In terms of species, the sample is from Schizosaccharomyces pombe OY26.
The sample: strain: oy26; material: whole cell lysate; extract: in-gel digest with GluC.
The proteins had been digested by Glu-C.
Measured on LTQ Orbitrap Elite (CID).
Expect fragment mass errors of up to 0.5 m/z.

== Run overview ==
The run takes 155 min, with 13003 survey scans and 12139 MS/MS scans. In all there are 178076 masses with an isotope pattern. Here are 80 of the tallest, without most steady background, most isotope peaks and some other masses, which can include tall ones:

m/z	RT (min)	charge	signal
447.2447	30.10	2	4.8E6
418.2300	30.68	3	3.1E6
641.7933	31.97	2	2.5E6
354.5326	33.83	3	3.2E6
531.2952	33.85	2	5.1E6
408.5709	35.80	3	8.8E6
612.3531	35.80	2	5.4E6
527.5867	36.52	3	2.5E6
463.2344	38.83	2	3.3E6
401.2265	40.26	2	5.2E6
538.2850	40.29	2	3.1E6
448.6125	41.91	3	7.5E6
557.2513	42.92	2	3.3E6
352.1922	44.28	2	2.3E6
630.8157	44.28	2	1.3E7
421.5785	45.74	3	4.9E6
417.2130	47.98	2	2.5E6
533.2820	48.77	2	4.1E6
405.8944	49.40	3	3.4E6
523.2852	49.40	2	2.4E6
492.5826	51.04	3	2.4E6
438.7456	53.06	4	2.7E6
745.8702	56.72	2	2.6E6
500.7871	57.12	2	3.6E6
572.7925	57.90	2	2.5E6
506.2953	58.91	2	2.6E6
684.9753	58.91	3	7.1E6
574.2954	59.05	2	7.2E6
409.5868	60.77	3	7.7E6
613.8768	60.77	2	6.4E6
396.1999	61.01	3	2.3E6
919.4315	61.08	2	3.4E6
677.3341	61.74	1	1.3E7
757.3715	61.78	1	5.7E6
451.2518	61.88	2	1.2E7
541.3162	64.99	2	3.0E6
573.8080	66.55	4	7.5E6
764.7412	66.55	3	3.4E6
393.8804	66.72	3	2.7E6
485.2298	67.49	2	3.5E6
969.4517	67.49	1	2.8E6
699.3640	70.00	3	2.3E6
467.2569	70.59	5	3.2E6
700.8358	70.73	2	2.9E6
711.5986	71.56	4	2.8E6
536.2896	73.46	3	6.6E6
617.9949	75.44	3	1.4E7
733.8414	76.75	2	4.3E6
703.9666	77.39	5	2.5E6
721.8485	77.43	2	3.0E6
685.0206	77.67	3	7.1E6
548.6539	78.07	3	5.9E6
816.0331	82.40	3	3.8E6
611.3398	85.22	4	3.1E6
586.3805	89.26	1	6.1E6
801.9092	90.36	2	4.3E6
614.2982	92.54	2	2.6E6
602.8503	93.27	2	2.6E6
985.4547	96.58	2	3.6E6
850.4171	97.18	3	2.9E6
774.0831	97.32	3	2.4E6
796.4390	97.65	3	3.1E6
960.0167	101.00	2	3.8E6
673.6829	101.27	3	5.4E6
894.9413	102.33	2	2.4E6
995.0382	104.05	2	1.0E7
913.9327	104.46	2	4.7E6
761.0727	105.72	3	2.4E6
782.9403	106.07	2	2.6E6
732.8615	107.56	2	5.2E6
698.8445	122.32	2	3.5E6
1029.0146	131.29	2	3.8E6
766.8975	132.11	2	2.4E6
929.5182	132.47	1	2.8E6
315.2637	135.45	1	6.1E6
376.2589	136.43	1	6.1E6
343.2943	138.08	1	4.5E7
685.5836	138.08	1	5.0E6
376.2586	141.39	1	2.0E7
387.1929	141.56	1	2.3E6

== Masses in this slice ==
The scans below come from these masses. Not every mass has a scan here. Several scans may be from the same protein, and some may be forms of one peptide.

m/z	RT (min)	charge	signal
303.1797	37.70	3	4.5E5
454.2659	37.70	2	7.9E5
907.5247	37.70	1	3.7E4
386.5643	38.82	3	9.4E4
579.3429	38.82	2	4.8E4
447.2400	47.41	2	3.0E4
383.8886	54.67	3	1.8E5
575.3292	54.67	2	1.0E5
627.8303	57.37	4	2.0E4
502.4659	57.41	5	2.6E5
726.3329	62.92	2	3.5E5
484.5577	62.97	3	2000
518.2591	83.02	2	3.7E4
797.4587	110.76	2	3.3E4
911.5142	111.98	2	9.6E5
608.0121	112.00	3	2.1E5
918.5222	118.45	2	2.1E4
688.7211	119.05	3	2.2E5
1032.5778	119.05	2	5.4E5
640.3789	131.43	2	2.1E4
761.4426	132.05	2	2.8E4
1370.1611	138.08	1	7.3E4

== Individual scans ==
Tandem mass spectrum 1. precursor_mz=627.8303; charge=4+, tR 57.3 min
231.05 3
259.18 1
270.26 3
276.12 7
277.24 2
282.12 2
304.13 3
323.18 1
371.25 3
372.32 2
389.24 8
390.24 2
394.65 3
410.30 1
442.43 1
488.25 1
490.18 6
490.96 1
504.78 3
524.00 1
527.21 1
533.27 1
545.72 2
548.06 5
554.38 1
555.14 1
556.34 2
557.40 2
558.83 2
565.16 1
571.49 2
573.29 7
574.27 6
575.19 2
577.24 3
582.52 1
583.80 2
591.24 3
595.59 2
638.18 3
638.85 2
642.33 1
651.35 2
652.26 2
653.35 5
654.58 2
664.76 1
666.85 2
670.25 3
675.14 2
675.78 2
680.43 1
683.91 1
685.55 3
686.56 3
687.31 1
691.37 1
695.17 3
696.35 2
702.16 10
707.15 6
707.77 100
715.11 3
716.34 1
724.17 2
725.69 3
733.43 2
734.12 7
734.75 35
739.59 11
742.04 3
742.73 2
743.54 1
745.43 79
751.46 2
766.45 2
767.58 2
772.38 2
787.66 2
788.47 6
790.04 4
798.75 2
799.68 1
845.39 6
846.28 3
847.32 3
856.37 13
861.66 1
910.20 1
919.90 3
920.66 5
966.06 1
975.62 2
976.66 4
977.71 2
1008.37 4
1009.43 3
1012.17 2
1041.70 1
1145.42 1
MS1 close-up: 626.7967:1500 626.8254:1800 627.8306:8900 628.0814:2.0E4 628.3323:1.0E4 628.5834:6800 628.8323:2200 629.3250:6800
Sequence: FKLPAIKNEPPKHYGPNSADRE
Conf.: 99%
Alternatives: none
Protein: Probable delta-1-pyrroline-5-carboxylate dehydrogenase (SPBC24C6.04, O74766)
Annotated peaks: 276.12 b2; 304.13 y2; 371.25 b3-H2O; 389.24 b3; 390.24 b3 M+1; 394.65 y7²⁺; 490.18 y4; 577.24 y5; 653.35 b6-NH3; 707.77 y19³⁺; 734.75 y13²⁺; 745.43 y20³⁺; 845.39 y8; 846.28 y8 M+1; 856.37 y15²⁺; 919.90 y16²⁺; 976.66 y17²⁺; 1008.37 y9; 1012.17 y18²⁺

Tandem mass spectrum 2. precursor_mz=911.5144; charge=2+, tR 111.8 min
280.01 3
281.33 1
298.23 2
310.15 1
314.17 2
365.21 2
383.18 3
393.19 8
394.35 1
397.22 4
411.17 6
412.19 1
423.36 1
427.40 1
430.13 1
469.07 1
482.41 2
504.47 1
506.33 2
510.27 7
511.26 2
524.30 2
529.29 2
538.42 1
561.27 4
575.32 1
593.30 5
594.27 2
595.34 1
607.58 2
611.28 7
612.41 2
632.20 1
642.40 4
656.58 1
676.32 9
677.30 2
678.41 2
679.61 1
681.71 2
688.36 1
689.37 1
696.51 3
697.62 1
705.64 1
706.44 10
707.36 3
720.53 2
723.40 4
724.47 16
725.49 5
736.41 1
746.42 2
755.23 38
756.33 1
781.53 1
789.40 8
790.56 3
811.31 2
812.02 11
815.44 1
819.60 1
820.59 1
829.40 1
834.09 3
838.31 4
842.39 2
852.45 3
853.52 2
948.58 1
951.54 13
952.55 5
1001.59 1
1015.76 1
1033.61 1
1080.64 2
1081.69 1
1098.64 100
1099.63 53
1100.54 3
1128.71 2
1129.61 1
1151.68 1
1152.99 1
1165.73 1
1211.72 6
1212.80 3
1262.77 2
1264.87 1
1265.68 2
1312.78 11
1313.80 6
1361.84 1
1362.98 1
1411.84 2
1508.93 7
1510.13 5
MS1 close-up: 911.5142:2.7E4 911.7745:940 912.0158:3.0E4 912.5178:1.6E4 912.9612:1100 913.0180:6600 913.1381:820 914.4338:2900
Sequence: AELPVTIPVIIDGKEVE
Conf.: 99%
Alternatives: none
Protein: Probable delta-1-pyrroline-5-carboxylate dehydrogenase (SPBC24C6.04, O74766)
Annotated peaks: 383.18 a4; 393.19 b4-H2O; 394.35 b4-H2O M+1; 411.17 b4; 412.19 b4 M+1; 510.27 b5; 511.26 b5 M+1; 561.27 y5; 593.30 b6-H2O; 594.27 b6-H2O M+1; 611.28 b6; 612.41 b6 M+1; 676.32 y6; 677.30 y6 M+1; 696.51 a7; 706.44 b7-H2O; 707.36 b7-H2O M+1; 724.47 b7; 725.49 b7 M+1; 755.23 y14²⁺; 789.40 y7; 790.56 y7 M+1; 1080.64 y10-H2O; 1081.69 y10-H2O M+1; 1098.64 y10; 1099.63 y10 M+1; 1211.72 y11; 1212.80 y11 M+1; 1312.78 y12; 1313.80 y12 M+1; 1508.93 y14

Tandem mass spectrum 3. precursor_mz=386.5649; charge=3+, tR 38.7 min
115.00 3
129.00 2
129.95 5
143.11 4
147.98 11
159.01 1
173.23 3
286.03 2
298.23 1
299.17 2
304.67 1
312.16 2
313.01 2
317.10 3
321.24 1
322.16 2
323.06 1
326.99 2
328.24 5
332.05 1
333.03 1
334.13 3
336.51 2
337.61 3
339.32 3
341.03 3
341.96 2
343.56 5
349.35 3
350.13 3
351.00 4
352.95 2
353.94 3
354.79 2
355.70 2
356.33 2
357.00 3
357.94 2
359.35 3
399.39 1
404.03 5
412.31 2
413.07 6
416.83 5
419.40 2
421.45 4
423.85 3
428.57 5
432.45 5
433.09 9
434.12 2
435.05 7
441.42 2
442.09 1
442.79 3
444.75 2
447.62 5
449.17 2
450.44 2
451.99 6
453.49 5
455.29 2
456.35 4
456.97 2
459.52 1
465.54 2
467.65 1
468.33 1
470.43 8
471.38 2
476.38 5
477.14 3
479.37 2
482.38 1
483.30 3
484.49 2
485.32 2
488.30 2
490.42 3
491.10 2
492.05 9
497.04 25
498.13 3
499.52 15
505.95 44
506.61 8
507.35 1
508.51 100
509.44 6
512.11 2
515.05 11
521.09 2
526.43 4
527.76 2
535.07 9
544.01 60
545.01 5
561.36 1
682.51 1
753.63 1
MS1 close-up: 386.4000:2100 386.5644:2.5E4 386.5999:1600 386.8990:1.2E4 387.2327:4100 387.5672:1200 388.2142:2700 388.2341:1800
Sequence: AALRGKKVWE
Conf.: 99%
Alternatives: none
Protein: Probable delta-1-pyrroline-5-carboxylate dehydrogenase (SPBC24C6.04, O74766)
Annotated peaks: 143.11 b2; 147.98 y1; 334.13 y2; 433.09 y3; 434.12 y3 M+1; 497.04 b9-H2O²⁺; 499.52 y8-H2O²⁺; 505.95 b9²⁺; 508.51 y8²⁺; 535.07 y9-H2O²⁺; 544.01 y9²⁺

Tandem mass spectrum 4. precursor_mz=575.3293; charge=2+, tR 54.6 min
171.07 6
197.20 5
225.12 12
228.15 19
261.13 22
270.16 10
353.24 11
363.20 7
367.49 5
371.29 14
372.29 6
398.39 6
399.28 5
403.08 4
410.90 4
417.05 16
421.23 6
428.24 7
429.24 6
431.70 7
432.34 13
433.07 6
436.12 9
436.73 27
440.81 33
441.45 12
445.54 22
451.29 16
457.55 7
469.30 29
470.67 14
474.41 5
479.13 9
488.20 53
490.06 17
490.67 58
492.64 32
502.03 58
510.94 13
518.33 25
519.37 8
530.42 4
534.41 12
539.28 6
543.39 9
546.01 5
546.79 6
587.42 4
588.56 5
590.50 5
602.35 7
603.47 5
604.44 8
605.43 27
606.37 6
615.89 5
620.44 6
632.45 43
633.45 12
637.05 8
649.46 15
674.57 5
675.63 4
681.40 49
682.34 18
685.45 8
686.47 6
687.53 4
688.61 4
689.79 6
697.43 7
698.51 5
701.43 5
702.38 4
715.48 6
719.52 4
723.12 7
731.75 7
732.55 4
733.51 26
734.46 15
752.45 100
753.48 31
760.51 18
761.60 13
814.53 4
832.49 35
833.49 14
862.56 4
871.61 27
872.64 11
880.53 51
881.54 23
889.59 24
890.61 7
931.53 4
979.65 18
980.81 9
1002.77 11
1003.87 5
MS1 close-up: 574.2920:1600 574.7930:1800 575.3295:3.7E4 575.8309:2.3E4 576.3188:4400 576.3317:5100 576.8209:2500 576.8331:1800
Sequence: GIVKAYKELE
Conf.: 99%
Alternatives: none
Protein: Probable delta-1-pyrroline-5-carboxylate dehydrogenase (SPBC24C6.04, O74766)
Annotated peaks: 171.07 b2; 261.13 y2; 270.16 b3; 398.39 b4; 440.81 y7²⁺; 451.29 b5-H2O; 469.30 b5; 490.67 y8²⁺; 502.03 b9²⁺; 518.33 y4; 519.37 y4 M+1; 604.44 a6; 632.45 b6; 633.45 b6 M+1; 681.40 y5; 682.34 y5 M+1; 752.45 y6; 753.48 y6 M+1; 760.51 b7; 862.56 y7-H2O; 871.61 b8-H2O; 872.64 b8-H2O M+1; 880.53 y7; 881.54 y7 M+1; 889.59 b8; 890.61 b8 M+1; 979.65 y8; 980.81 y8 M+1; 1002.77 b9; 1003.87 b9 M+1

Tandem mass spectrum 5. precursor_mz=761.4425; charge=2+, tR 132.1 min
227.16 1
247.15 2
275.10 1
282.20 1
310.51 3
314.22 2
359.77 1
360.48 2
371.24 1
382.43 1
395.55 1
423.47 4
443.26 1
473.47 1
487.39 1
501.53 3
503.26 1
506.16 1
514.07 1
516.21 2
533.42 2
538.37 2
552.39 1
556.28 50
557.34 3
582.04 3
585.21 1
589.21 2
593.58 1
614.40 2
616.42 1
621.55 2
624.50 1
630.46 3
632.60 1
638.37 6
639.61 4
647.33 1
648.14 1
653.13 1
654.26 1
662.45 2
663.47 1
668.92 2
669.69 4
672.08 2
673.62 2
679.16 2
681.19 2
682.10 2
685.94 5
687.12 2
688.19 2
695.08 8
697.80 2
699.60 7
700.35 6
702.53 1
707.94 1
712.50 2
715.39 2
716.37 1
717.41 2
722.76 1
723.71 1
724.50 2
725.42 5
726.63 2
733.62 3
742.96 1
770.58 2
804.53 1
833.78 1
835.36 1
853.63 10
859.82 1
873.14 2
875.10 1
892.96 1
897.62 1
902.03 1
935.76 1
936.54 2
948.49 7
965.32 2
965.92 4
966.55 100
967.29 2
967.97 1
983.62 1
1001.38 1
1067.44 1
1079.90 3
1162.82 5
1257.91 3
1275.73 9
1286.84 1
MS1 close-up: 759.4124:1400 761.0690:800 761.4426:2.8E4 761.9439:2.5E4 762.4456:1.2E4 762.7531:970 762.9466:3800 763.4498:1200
Sequence: LEAELPVTIPVIID
Conf.: 99%
Alternatives: none
Protein: Probable delta-1-pyrroline-5-carboxylate dehydrogenase (SPBC24C6.04, O74766)
Annotated peaks: 314.22 b3; 556.28 y5 or b5; 695.08 b13²⁺; 853.63 b8; 966.55 y9; 1162.82 b11; 1275.73 b12

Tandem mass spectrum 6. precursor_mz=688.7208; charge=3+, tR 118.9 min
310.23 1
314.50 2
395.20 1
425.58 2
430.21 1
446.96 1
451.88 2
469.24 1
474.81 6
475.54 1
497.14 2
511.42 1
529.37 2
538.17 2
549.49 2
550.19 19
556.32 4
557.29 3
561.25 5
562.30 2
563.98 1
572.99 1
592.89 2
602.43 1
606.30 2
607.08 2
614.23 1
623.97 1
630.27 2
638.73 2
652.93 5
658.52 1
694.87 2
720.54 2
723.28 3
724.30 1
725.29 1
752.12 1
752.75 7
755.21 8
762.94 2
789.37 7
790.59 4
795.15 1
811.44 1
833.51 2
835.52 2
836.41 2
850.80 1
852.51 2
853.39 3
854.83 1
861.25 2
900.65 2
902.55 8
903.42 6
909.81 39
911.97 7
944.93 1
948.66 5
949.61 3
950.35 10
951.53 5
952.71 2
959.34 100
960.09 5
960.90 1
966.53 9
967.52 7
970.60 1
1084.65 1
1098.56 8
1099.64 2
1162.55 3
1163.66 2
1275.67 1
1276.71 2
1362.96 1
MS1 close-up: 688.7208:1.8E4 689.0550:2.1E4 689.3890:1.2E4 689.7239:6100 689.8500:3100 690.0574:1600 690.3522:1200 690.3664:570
Compared with scan 2, this peptide measures about 242.13 Da heavier. Shared peaks include scan 2's y5, y7, y10 and y14²⁺. Shifted by that mass: that scan's b6 to 853.39 (b8 here), b7 to 966.53 (b9 here).
Sequence: LEAELPVTIPVIIDGKEVE
Conf.: 99%
Alternatives: none
Protein: Probable delta-1-pyrroline-5-carboxylate dehydrogenase (SPBC24C6.04, O74766)
Annotated peaks: 474.81 b9-H2O²⁺; 538.17 b5-H2O; 550.19 y10²⁺; 556.32 b5; 561.25 y5; 562.30 y5 M+1; 606.30 y11²⁺; 755.21 y14²⁺; 789.37 y7; 853.39 b8; 902.55 y8; 909.81 b17²⁺; 911.97 y17²⁺; 950.35 b18-H2O²⁺ or b18-NH3²⁺; 959.34 b18²⁺; 966.53 b9; 967.52 b9 M+1; 1098.56 y10; 1099.64 y10 M+1; 1162.55 b11; 1163.66 b11 M+1

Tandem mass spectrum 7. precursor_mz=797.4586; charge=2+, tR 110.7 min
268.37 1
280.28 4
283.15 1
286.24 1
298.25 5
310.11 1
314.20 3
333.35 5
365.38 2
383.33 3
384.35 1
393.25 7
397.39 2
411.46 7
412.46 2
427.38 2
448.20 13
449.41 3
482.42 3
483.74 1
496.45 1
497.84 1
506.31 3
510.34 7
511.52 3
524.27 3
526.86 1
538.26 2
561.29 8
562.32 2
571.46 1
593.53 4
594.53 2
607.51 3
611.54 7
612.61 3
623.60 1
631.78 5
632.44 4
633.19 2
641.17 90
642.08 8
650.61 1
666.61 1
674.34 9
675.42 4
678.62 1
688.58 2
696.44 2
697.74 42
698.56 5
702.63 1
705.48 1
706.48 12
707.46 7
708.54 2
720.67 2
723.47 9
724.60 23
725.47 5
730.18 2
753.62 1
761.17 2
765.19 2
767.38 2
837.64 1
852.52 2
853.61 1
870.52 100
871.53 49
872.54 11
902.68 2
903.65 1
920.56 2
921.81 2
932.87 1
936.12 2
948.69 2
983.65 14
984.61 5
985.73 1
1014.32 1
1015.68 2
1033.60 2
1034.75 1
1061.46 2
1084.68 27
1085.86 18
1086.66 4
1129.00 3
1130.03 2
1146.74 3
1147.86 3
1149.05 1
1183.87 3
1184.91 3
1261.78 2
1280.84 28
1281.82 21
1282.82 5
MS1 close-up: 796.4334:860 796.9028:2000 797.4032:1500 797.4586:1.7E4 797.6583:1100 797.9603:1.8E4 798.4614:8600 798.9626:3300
Compared with scan 2, this peptide measures about 228.11 Da lighter. Recurring here: scan 2's b4, b5, b6 and b7. Shifted by that mass: that scan's y5 to 333.35 (y3 here), y6 to 448.20 (y4 here), y7 to 561.29 (y5 here), y10 to 870.52 (y8 here), y11 to 983.65 (y9 here).
Sequence: AELPVTIPVIIDGKE
Conf.: 99%
Alternatives: none
Protein: Probable delta-1-pyrroline-5-carboxylate dehydrogenase (SPBC24C6.04, O74766)
Annotated peaks: 314.20 b3; 333.35 y3; 383.33 a4; 393.25 b4-H2O; 411.46 b4; 412.46 b4 M+1; 448.20 y4; 482.42 a5; 510.34 b5; 511.52 b5 M+1; 561.29 y5; 562.32 y5 M+1; 593.53 b6-H2O; 594.53 b6-H2O M+1; 611.54 b6; 612.61 b6 M+1; 641.17 y12²⁺; 674.34 y6; 675.42 y6 M+1; 696.44 a7; 697.74 y13²⁺; 706.48 b7-H2O; 707.46 b7-H2O M+1; 724.60 b7; 725.47 b7 M+1; 870.52 y8; 871.53 y8 M+1; 920.56 b9; 983.65 y9; 984.61 y9 M+1; 1033.60 b10; 1034.75 b10 M+1; 1084.68 y10; 1085.86 y10 M+1; 1146.74 b11; 1147.86 b11 M+1; 1183.87 y11; 1184.91 y11 M+1; 1280.84 y12; 1281.82 y12 M+1

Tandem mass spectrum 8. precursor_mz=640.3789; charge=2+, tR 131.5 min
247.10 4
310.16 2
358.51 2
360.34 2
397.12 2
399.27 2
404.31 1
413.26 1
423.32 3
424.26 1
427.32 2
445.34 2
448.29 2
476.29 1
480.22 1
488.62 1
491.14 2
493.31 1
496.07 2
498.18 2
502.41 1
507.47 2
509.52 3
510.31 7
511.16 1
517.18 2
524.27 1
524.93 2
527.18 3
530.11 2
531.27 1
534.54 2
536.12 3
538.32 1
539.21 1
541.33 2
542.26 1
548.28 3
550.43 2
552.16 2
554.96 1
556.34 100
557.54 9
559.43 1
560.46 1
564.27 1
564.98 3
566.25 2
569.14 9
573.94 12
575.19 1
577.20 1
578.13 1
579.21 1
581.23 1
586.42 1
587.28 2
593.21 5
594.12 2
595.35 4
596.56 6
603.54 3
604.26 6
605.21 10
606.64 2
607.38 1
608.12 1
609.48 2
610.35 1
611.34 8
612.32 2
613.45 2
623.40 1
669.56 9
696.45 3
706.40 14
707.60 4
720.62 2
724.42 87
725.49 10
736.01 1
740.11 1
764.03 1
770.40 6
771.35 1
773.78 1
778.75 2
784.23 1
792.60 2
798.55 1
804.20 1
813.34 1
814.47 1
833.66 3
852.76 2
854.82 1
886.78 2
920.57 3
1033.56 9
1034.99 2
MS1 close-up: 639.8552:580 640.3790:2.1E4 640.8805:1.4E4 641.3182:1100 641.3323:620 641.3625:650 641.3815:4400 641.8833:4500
Relative to scan 5, the neutral mass is about 242.13 Da lighter. Moved by the same mass: scan 5's b8 to 611.34 (b6 here), b11 to 920.57 (b9 here), b12 to 1033.56 (b10 here).
Sequence: AELPVTIPVIID
Conf.: 90%
Alternatives: none
Protein: Probable delta-1-pyrroline-5-carboxylate dehydrogenase (SPBC24C6.04, O74766)
Annotated peaks: 247.10 y2; 510.31 b5; 511.16 b5 M+1; 556.34 y5; 557.54 y5 M+1; 611.34 b6; 612.32 b6 M+1; 669.56 y6; 696.45 a7; 706.40 b7-H2O; 707.60 b7-H2O M+1; 724.42 b7; 725.49 b7 M+1; 770.40 y7; 771.35 y7 M+1; 920.57 b9; 1033.56 b10

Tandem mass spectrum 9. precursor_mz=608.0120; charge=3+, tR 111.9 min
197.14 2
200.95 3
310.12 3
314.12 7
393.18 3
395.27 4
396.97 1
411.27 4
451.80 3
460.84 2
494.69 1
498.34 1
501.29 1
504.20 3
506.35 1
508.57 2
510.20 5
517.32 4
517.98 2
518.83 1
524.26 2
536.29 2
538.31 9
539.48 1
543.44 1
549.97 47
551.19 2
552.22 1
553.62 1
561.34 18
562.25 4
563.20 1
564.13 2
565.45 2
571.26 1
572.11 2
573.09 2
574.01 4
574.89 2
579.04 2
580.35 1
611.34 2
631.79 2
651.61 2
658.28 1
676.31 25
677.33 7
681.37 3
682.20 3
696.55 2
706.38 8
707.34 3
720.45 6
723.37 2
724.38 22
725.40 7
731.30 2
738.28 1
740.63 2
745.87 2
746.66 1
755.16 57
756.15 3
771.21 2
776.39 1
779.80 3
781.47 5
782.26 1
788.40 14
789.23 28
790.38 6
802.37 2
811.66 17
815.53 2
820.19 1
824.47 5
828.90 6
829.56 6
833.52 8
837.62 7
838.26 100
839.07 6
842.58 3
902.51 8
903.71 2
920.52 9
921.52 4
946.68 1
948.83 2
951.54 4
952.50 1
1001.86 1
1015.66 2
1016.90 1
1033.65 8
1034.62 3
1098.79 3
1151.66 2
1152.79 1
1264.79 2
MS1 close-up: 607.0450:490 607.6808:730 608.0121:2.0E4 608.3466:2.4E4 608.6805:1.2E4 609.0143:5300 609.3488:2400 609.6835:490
The same neutral mass as scan 2, in a different charge state and at about the same time. Shared peaks include scan 2's b5, b6, b7, y5, y6 and y14²⁺.
Sequence: AELPVTIPVIIDGKEVE
Conf.: 99%
Alternatives: none
Protein: Probable delta-1-pyrroline-5-carboxylate dehydrogenase (SPBC24C6.04, O74766)
Annotated peaks: 314.12 b3; 393.18 b4-H2O; 395.27 y7²⁺; 460.84 b9²⁺; 504.20 y4; 510.20 b5; 517.32 b10²⁺; 549.97 y10²⁺; 561.34 y5; 562.25 y5 M+1; 574.01 b11²⁺; 611.34 b6; 676.31 y6; 677.33 y6 M+1; 724.38 b7; 725.40 b7 M+1; 755.16 y14²⁺; 788.40 b15²⁺; 811.66 y15²⁺; 838.26 b16²⁺; 920.52 b9; 921.52 b9 M+1; 1033.65 b10; 1034.62 b10 M+1

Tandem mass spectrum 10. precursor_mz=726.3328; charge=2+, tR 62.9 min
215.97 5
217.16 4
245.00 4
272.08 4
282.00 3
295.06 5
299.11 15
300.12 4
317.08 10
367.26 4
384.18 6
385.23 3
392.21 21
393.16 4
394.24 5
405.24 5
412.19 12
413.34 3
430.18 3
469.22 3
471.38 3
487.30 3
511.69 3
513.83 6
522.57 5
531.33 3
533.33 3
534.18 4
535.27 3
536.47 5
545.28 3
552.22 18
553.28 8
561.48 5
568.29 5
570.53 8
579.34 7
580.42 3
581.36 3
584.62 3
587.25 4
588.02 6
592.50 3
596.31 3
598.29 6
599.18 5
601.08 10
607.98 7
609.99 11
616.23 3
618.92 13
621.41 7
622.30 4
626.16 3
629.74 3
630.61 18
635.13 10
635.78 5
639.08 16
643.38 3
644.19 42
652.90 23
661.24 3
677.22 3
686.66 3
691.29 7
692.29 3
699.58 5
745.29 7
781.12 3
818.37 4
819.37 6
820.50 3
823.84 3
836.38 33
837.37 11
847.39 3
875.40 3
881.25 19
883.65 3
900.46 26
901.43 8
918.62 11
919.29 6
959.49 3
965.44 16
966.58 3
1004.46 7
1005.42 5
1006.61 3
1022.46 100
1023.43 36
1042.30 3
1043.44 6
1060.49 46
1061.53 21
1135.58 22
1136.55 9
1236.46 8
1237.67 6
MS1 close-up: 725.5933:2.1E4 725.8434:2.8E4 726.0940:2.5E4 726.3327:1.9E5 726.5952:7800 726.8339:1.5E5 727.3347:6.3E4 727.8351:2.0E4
Sequence: TNTIGEQRC[Carbamidomethyl]PFE
Conf.: 99%
Alternatives: none
Protein: Probable delta-1-pyrroline-5-carboxylate dehydrogenase (SPBC24C6.04, O74766)
Annotated peaks: 295.06 y2; 299.11 b3-H2O; 317.08 b3; 392.21 y3; 393.16 y3 M+1; 412.19 b4-H2O; 430.18 b4; 469.22 b5-H2O; 487.30 b5; 534.18 y4-H2O; 552.22 y4; 553.28 y4 M+1; 598.29 b6-H2O; 609.99 y10-H2O²⁺; 616.23 b6; 618.92 y10²⁺; 652.90 b11²⁺; 691.29 y5-NH3; 692.29 y5-NH3 M+1; 818.37 y6-H2O; 819.37 y6-NH3; 820.50 y6-NH3 M+1; 836.38 y6; 837.37 y6 M+1; 900.46 b8; 901.43 b8 M+1; 965.44 y7; 966.58 y7 M+1; 1004.46 y8-H2O; 1022.46 y8; 1023.43 y8 M+1; 1043.44 b9-NH3; 1060.49 b9; 1061.53 b9 M+1; 1135.58 y9; 1136.55 y9 M+1

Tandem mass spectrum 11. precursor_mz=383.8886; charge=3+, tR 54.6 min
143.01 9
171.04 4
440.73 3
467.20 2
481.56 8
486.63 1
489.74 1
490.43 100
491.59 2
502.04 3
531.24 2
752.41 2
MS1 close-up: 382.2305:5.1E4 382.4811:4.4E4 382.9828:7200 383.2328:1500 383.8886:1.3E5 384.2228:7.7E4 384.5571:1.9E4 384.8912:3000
The same neutral mass as scan 4, at another charge and at about the same time. Recurring here: that scan's b2, b9²⁺, y6, y7²⁺ and y8²⁺.
Sequence: GIVKAYKELE
Conf.: 90%
Alternatives: none
Protein: Probable delta-1-pyrroline-5-carboxylate dehydrogenase (SPBC24C6.04, O74766)
Annotated peaks: 143.01 a2; 171.04 b2; 440.73 y7²⁺; 481.56 y8-H2O²⁺; 490.43 y8²⁺; 502.04 b9²⁺; 752.41 y6

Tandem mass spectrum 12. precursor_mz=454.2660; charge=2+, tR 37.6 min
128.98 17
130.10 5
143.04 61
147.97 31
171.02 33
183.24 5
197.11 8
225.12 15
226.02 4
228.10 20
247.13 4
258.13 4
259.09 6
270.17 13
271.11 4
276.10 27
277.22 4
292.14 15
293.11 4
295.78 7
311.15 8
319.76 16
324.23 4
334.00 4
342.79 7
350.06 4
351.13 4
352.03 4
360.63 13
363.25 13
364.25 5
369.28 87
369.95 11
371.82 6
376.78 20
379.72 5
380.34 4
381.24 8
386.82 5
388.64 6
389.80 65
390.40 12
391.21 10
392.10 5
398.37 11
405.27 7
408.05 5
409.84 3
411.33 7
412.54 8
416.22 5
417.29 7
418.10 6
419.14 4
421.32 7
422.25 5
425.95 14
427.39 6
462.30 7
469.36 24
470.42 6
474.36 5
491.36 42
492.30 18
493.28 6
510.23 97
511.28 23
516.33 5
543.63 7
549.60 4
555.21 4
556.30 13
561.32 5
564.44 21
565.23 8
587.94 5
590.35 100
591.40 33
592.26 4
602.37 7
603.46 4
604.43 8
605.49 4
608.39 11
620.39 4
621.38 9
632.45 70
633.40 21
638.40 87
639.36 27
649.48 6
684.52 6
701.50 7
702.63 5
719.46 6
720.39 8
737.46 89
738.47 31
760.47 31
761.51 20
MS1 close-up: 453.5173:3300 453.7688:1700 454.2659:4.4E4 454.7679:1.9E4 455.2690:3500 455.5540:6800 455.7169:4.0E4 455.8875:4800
Relative to scan 11, this peptide measures about 242.13 Da lighter. Shared peaks include scan 11's b2. Moved by the same mass, divided by the ion's charge: scan 11's y6 to 510.23 (y4 here), y7²⁺ to 319.76 (y5²⁺ here), y8²⁺ to 369.28 (y6²⁺ here).
Sequence: GIVKAYKE
Conf.: 99%
Alternatives: none
Protein: Probable delta-1-pyrroline-5-carboxylate dehydrogenase (SPBC24C6.04, O74766)
Annotated peaks: 143.04 a2; 147.97 y1; 171.02 b2; 258.13 y2-H2O; 259.09 y2-NH3; 270.17 b3; 276.10 y2; 319.76 y5²⁺; 369.28 y6²⁺; 380.34 b4-H2O; 381.24 b4-NH3; 398.37 b4; 425.95 y7²⁺; 469.36 b5; 470.42 b5 M+1; 510.23 y4; 511.28 y4 M+1; 604.43 a6; 620.39 y5-H2O; 621.38 y5-NH3; 632.45 b6; 633.40 b6 M+1; 638.40 y5; 639.36 y5 M+1; 719.46 y6-H2O; 720.39 y6-NH3; 737.46 y6; 738.47 y6 M+1; 760.47 b7; 761.51 b7 M+1

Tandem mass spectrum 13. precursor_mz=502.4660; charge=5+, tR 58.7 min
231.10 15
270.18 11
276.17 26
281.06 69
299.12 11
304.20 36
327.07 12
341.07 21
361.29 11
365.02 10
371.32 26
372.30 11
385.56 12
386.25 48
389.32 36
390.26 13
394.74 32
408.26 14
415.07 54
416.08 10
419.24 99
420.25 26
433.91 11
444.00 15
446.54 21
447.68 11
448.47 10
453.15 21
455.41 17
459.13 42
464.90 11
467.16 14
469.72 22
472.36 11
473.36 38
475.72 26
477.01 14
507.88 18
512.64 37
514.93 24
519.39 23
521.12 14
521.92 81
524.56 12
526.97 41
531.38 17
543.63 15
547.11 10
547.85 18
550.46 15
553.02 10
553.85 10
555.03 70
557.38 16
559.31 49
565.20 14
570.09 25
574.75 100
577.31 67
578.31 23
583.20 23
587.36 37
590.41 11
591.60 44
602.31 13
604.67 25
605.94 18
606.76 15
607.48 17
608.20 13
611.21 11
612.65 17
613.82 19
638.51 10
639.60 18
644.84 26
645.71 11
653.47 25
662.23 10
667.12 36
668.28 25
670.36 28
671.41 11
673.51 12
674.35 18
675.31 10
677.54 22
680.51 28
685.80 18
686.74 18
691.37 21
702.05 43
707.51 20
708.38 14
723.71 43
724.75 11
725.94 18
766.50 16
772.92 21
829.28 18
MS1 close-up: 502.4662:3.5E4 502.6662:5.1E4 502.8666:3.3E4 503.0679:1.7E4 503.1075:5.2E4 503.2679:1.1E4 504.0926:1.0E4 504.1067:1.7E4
Same neutral mass as scan 1, in a different charge state. Shared peaks include scan 1's b2, b3, y2, y5 and y7²⁺.
Sequence: FKLPAIKNEPPKHYGPNSADRE
Conf.: 99%
Alternatives: none
Protein: Probable delta-1-pyrroline-5-carboxylate dehydrogenase (SPBC24C6.04, O74766)
Annotated peaks: 276.17 b2; 304.20 y2; 361.29 a3; 371.32 b3-H2O; 389.32 b3; 390.26 b3 M+1; 394.74 y7²⁺; 419.24 y3; 420.25 y3 M+1; 557.38 b5; 577.31 y5; 578.31 y5 M+1; 653.47 b6-NH3; 691.37 y6

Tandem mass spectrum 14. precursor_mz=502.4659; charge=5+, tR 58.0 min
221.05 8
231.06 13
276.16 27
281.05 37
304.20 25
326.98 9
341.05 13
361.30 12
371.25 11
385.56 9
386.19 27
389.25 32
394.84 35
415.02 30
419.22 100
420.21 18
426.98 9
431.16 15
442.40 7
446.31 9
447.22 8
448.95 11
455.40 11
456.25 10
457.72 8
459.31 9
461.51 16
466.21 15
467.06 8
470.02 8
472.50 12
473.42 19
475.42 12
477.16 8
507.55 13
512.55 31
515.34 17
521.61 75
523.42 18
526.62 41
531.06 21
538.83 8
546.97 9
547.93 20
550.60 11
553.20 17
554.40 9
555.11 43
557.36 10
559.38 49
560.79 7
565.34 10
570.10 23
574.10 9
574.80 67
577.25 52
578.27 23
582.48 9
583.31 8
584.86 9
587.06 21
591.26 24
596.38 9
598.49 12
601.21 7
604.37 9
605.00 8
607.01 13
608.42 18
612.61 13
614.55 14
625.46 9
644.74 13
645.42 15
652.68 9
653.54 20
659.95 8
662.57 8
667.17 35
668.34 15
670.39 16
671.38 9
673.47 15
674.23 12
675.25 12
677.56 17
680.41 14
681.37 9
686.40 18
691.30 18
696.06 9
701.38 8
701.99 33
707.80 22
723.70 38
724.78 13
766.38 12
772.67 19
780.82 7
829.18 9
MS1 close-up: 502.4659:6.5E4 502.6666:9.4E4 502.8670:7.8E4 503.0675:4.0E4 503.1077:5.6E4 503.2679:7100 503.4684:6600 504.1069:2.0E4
Same precursor as scan 13. Shared peaks include scan 13's b2, b3, b5, y2, y3, y5, y6 and y7²⁺.
Sequence: FKLPAIKNEPPKHYGPNSADRE
Conf.: 99%
Alternatives: none
Protein: Probable delta-1-pyrroline-5-carboxylate dehydrogenase (SPBC24C6.04, O74766)
Annotated peaks: 276.16 b2; 304.20 y2; 361.30 a3; 371.25 b3-H2O; 389.25 b3; 394.84 y7²⁺; 419.22 y3; 420.21 y3 M+1; 457.72 y12³⁺; 521.61 b9²⁺; 557.36 b5; 577.25 y5; 578.27 y5 M+1; 670.39 b6; 671.38 b6 M+1; 691.30 y6

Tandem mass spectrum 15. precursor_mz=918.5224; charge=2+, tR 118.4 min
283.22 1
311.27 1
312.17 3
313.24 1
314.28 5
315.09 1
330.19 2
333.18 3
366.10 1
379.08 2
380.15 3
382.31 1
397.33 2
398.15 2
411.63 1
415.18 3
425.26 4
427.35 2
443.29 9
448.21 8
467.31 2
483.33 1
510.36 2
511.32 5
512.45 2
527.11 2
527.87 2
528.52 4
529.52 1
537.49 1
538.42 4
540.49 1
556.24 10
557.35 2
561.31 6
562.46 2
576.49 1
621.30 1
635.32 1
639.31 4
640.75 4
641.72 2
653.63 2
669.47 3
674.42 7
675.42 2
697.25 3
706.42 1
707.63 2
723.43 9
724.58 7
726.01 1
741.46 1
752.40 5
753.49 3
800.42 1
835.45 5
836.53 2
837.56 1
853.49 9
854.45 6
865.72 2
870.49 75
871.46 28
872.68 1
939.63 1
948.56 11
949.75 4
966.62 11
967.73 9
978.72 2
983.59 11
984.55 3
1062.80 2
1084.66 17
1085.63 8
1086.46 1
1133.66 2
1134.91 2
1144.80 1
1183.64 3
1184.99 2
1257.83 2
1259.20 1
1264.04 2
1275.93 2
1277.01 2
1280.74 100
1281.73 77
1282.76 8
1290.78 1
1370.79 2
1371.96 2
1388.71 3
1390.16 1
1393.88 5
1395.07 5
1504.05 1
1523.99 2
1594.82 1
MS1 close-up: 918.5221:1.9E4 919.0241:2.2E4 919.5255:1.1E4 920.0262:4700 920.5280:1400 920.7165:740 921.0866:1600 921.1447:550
Against scan 6, the neutral mass is about 228.11 Da lighter. Shared peaks include that scan's b5, b8 and b9. Shifted by that mass: that scan's y5 to 333.18 (y3 here), y7 to 561.31 (y5 here), y8 to 674.42 (y6 here), y10 to 870.49 (y8 here).
Sequence: LEAELPVTIPVIIDGKE
Conf.: 99%
Alternatives: none
Protein: Probable delta-1-pyrroline-5-carboxylate dehydrogenase (SPBC24C6.04, O74766)
Annotated peaks: 314.28 b3; 333.18 y3; 415.18 a4; 425.26 b4-H2O; 443.29 b4; 448.21 y4; 538.42 b5-H2O; 556.24 b5; 557.35 b5 M+1; 561.31 y5; 562.46 y5 M+1; 674.42 y6; 675.42 y6 M+1; 752.40 b7; 835.45 b8-H2O; 836.53 b8-H2O M+1; 853.49 b8; 854.45 b8 M+1; 870.49 y8; 871.46 y8 M+1; 948.56 b9-H2O; 949.75 b9-H2O M+1; 966.62 b9; 983.59 y9; 984.55 y9 M+1; 1084.66 y10; 1085.63 y10 M+1; 1183.64 y11; 1257.83 b12-H2O; 1280.74 y12; 1281.73 y12 M+1; 1370.79 b13-H2O; 1371.96 b13-H2O M+1; 1393.88 y13; 1395.07 y13 M+1

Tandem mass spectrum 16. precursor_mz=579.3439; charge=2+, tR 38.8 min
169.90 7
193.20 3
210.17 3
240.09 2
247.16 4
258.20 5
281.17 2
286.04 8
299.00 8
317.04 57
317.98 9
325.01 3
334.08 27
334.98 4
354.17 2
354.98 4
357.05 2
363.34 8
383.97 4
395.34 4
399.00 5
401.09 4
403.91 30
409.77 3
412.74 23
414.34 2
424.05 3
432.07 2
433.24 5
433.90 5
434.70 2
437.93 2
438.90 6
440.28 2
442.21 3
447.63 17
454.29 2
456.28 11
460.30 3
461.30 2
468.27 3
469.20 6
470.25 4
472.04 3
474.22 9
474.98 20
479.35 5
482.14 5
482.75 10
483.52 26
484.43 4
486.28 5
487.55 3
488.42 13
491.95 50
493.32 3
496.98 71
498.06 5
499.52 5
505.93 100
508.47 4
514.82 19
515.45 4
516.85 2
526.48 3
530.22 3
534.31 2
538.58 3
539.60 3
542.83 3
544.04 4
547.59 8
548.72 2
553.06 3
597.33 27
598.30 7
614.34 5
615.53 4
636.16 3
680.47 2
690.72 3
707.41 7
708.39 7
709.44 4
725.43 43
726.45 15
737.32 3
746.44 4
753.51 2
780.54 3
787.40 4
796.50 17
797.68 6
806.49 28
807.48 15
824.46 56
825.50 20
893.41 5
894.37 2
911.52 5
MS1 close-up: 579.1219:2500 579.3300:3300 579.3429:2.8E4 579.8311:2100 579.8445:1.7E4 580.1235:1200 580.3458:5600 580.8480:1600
Same neutral mass as scan 3, in a different charge state and at about the same time. Shared peaks include scan 3's b9²⁺, y2 and y3.
Sequence: AALRGKKVWE
Conf.: 99%
Alternatives: none
Protein: Probable delta-1-pyrroline-5-carboxylate dehydrogenase (SPBC24C6.04, O74766)
Annotated peaks: 317.04 y2-NH3; 334.08 y2; 412.74 b8²⁺; 433.24 y3; 469.20 b5; 505.93 b9²⁺; 597.33 b6; 598.30 b6 M+1; 707.41 b7-H2O; 725.43 b7; 726.45 b7 M+1; 746.44 y6; 796.50 a8; 806.49 b8-H2O; 824.46 b8; 825.50 b8 M+1

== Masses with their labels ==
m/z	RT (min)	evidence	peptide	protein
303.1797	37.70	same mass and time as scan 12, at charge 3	GIVKAYKE	SPBC24C6.04
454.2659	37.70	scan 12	GIVKAYKE	SPBC24C6.04
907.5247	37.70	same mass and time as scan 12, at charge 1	GIVKAYKE	SPBC24C6.04
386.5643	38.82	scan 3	AALRGKKVWE	SPBC24C6.04
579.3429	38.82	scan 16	AALRGKKVWE	SPBC24C6.04
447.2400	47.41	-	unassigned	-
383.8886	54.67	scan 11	GIVKAYKELE	SPBC24C6.04
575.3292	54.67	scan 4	GIVKAYKELE	SPBC24C6.04
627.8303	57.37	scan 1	FKLPAIKNEPPKHYGPNSADRE	SPBC24C6.04
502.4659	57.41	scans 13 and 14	FKLPAIKNEPPKHYGPNSADRE	SPBC24C6.04
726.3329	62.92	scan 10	TNTIGEQRC[Carbamidomethyl]PFE	SPBC24C6.04
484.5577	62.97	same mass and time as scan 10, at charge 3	TNTIGEQRC[Carbamidomethyl]PFE	SPBC24C6.04
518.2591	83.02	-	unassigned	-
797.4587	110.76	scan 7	AELPVTIPVIIDGKE	SPBC24C6.04
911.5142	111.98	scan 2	AELPVTIPVIIDGKEVE	SPBC24C6.04
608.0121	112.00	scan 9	AELPVTIPVIIDGKEVE	SPBC24C6.04
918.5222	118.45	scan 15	LEAELPVTIPVIIDGKE	SPBC24C6.04
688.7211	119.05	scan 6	LEAELPVTIPVIIDGKEVE	SPBC24C6.04
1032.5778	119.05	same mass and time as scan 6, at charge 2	LEAELPVTIPVIIDGKEVE	SPBC24C6.04
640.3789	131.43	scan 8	AELPVTIPVIID	SPBC24C6.04
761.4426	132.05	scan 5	LEAELPVTIPVIID	SPBC24C6.04
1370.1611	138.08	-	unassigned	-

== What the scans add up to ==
- Scans 1, 2, 3, 4, 5, 6, 7, 8, 9, 10, 11, 12, 13, 14, 15 and 16: 11 peptides of Probable delta-1-pyrroline-5-carboxylate dehydrogenase (SPBC24C6.04, O74766). These scans cover residues 7-67 and 89-98 of its 548 residues.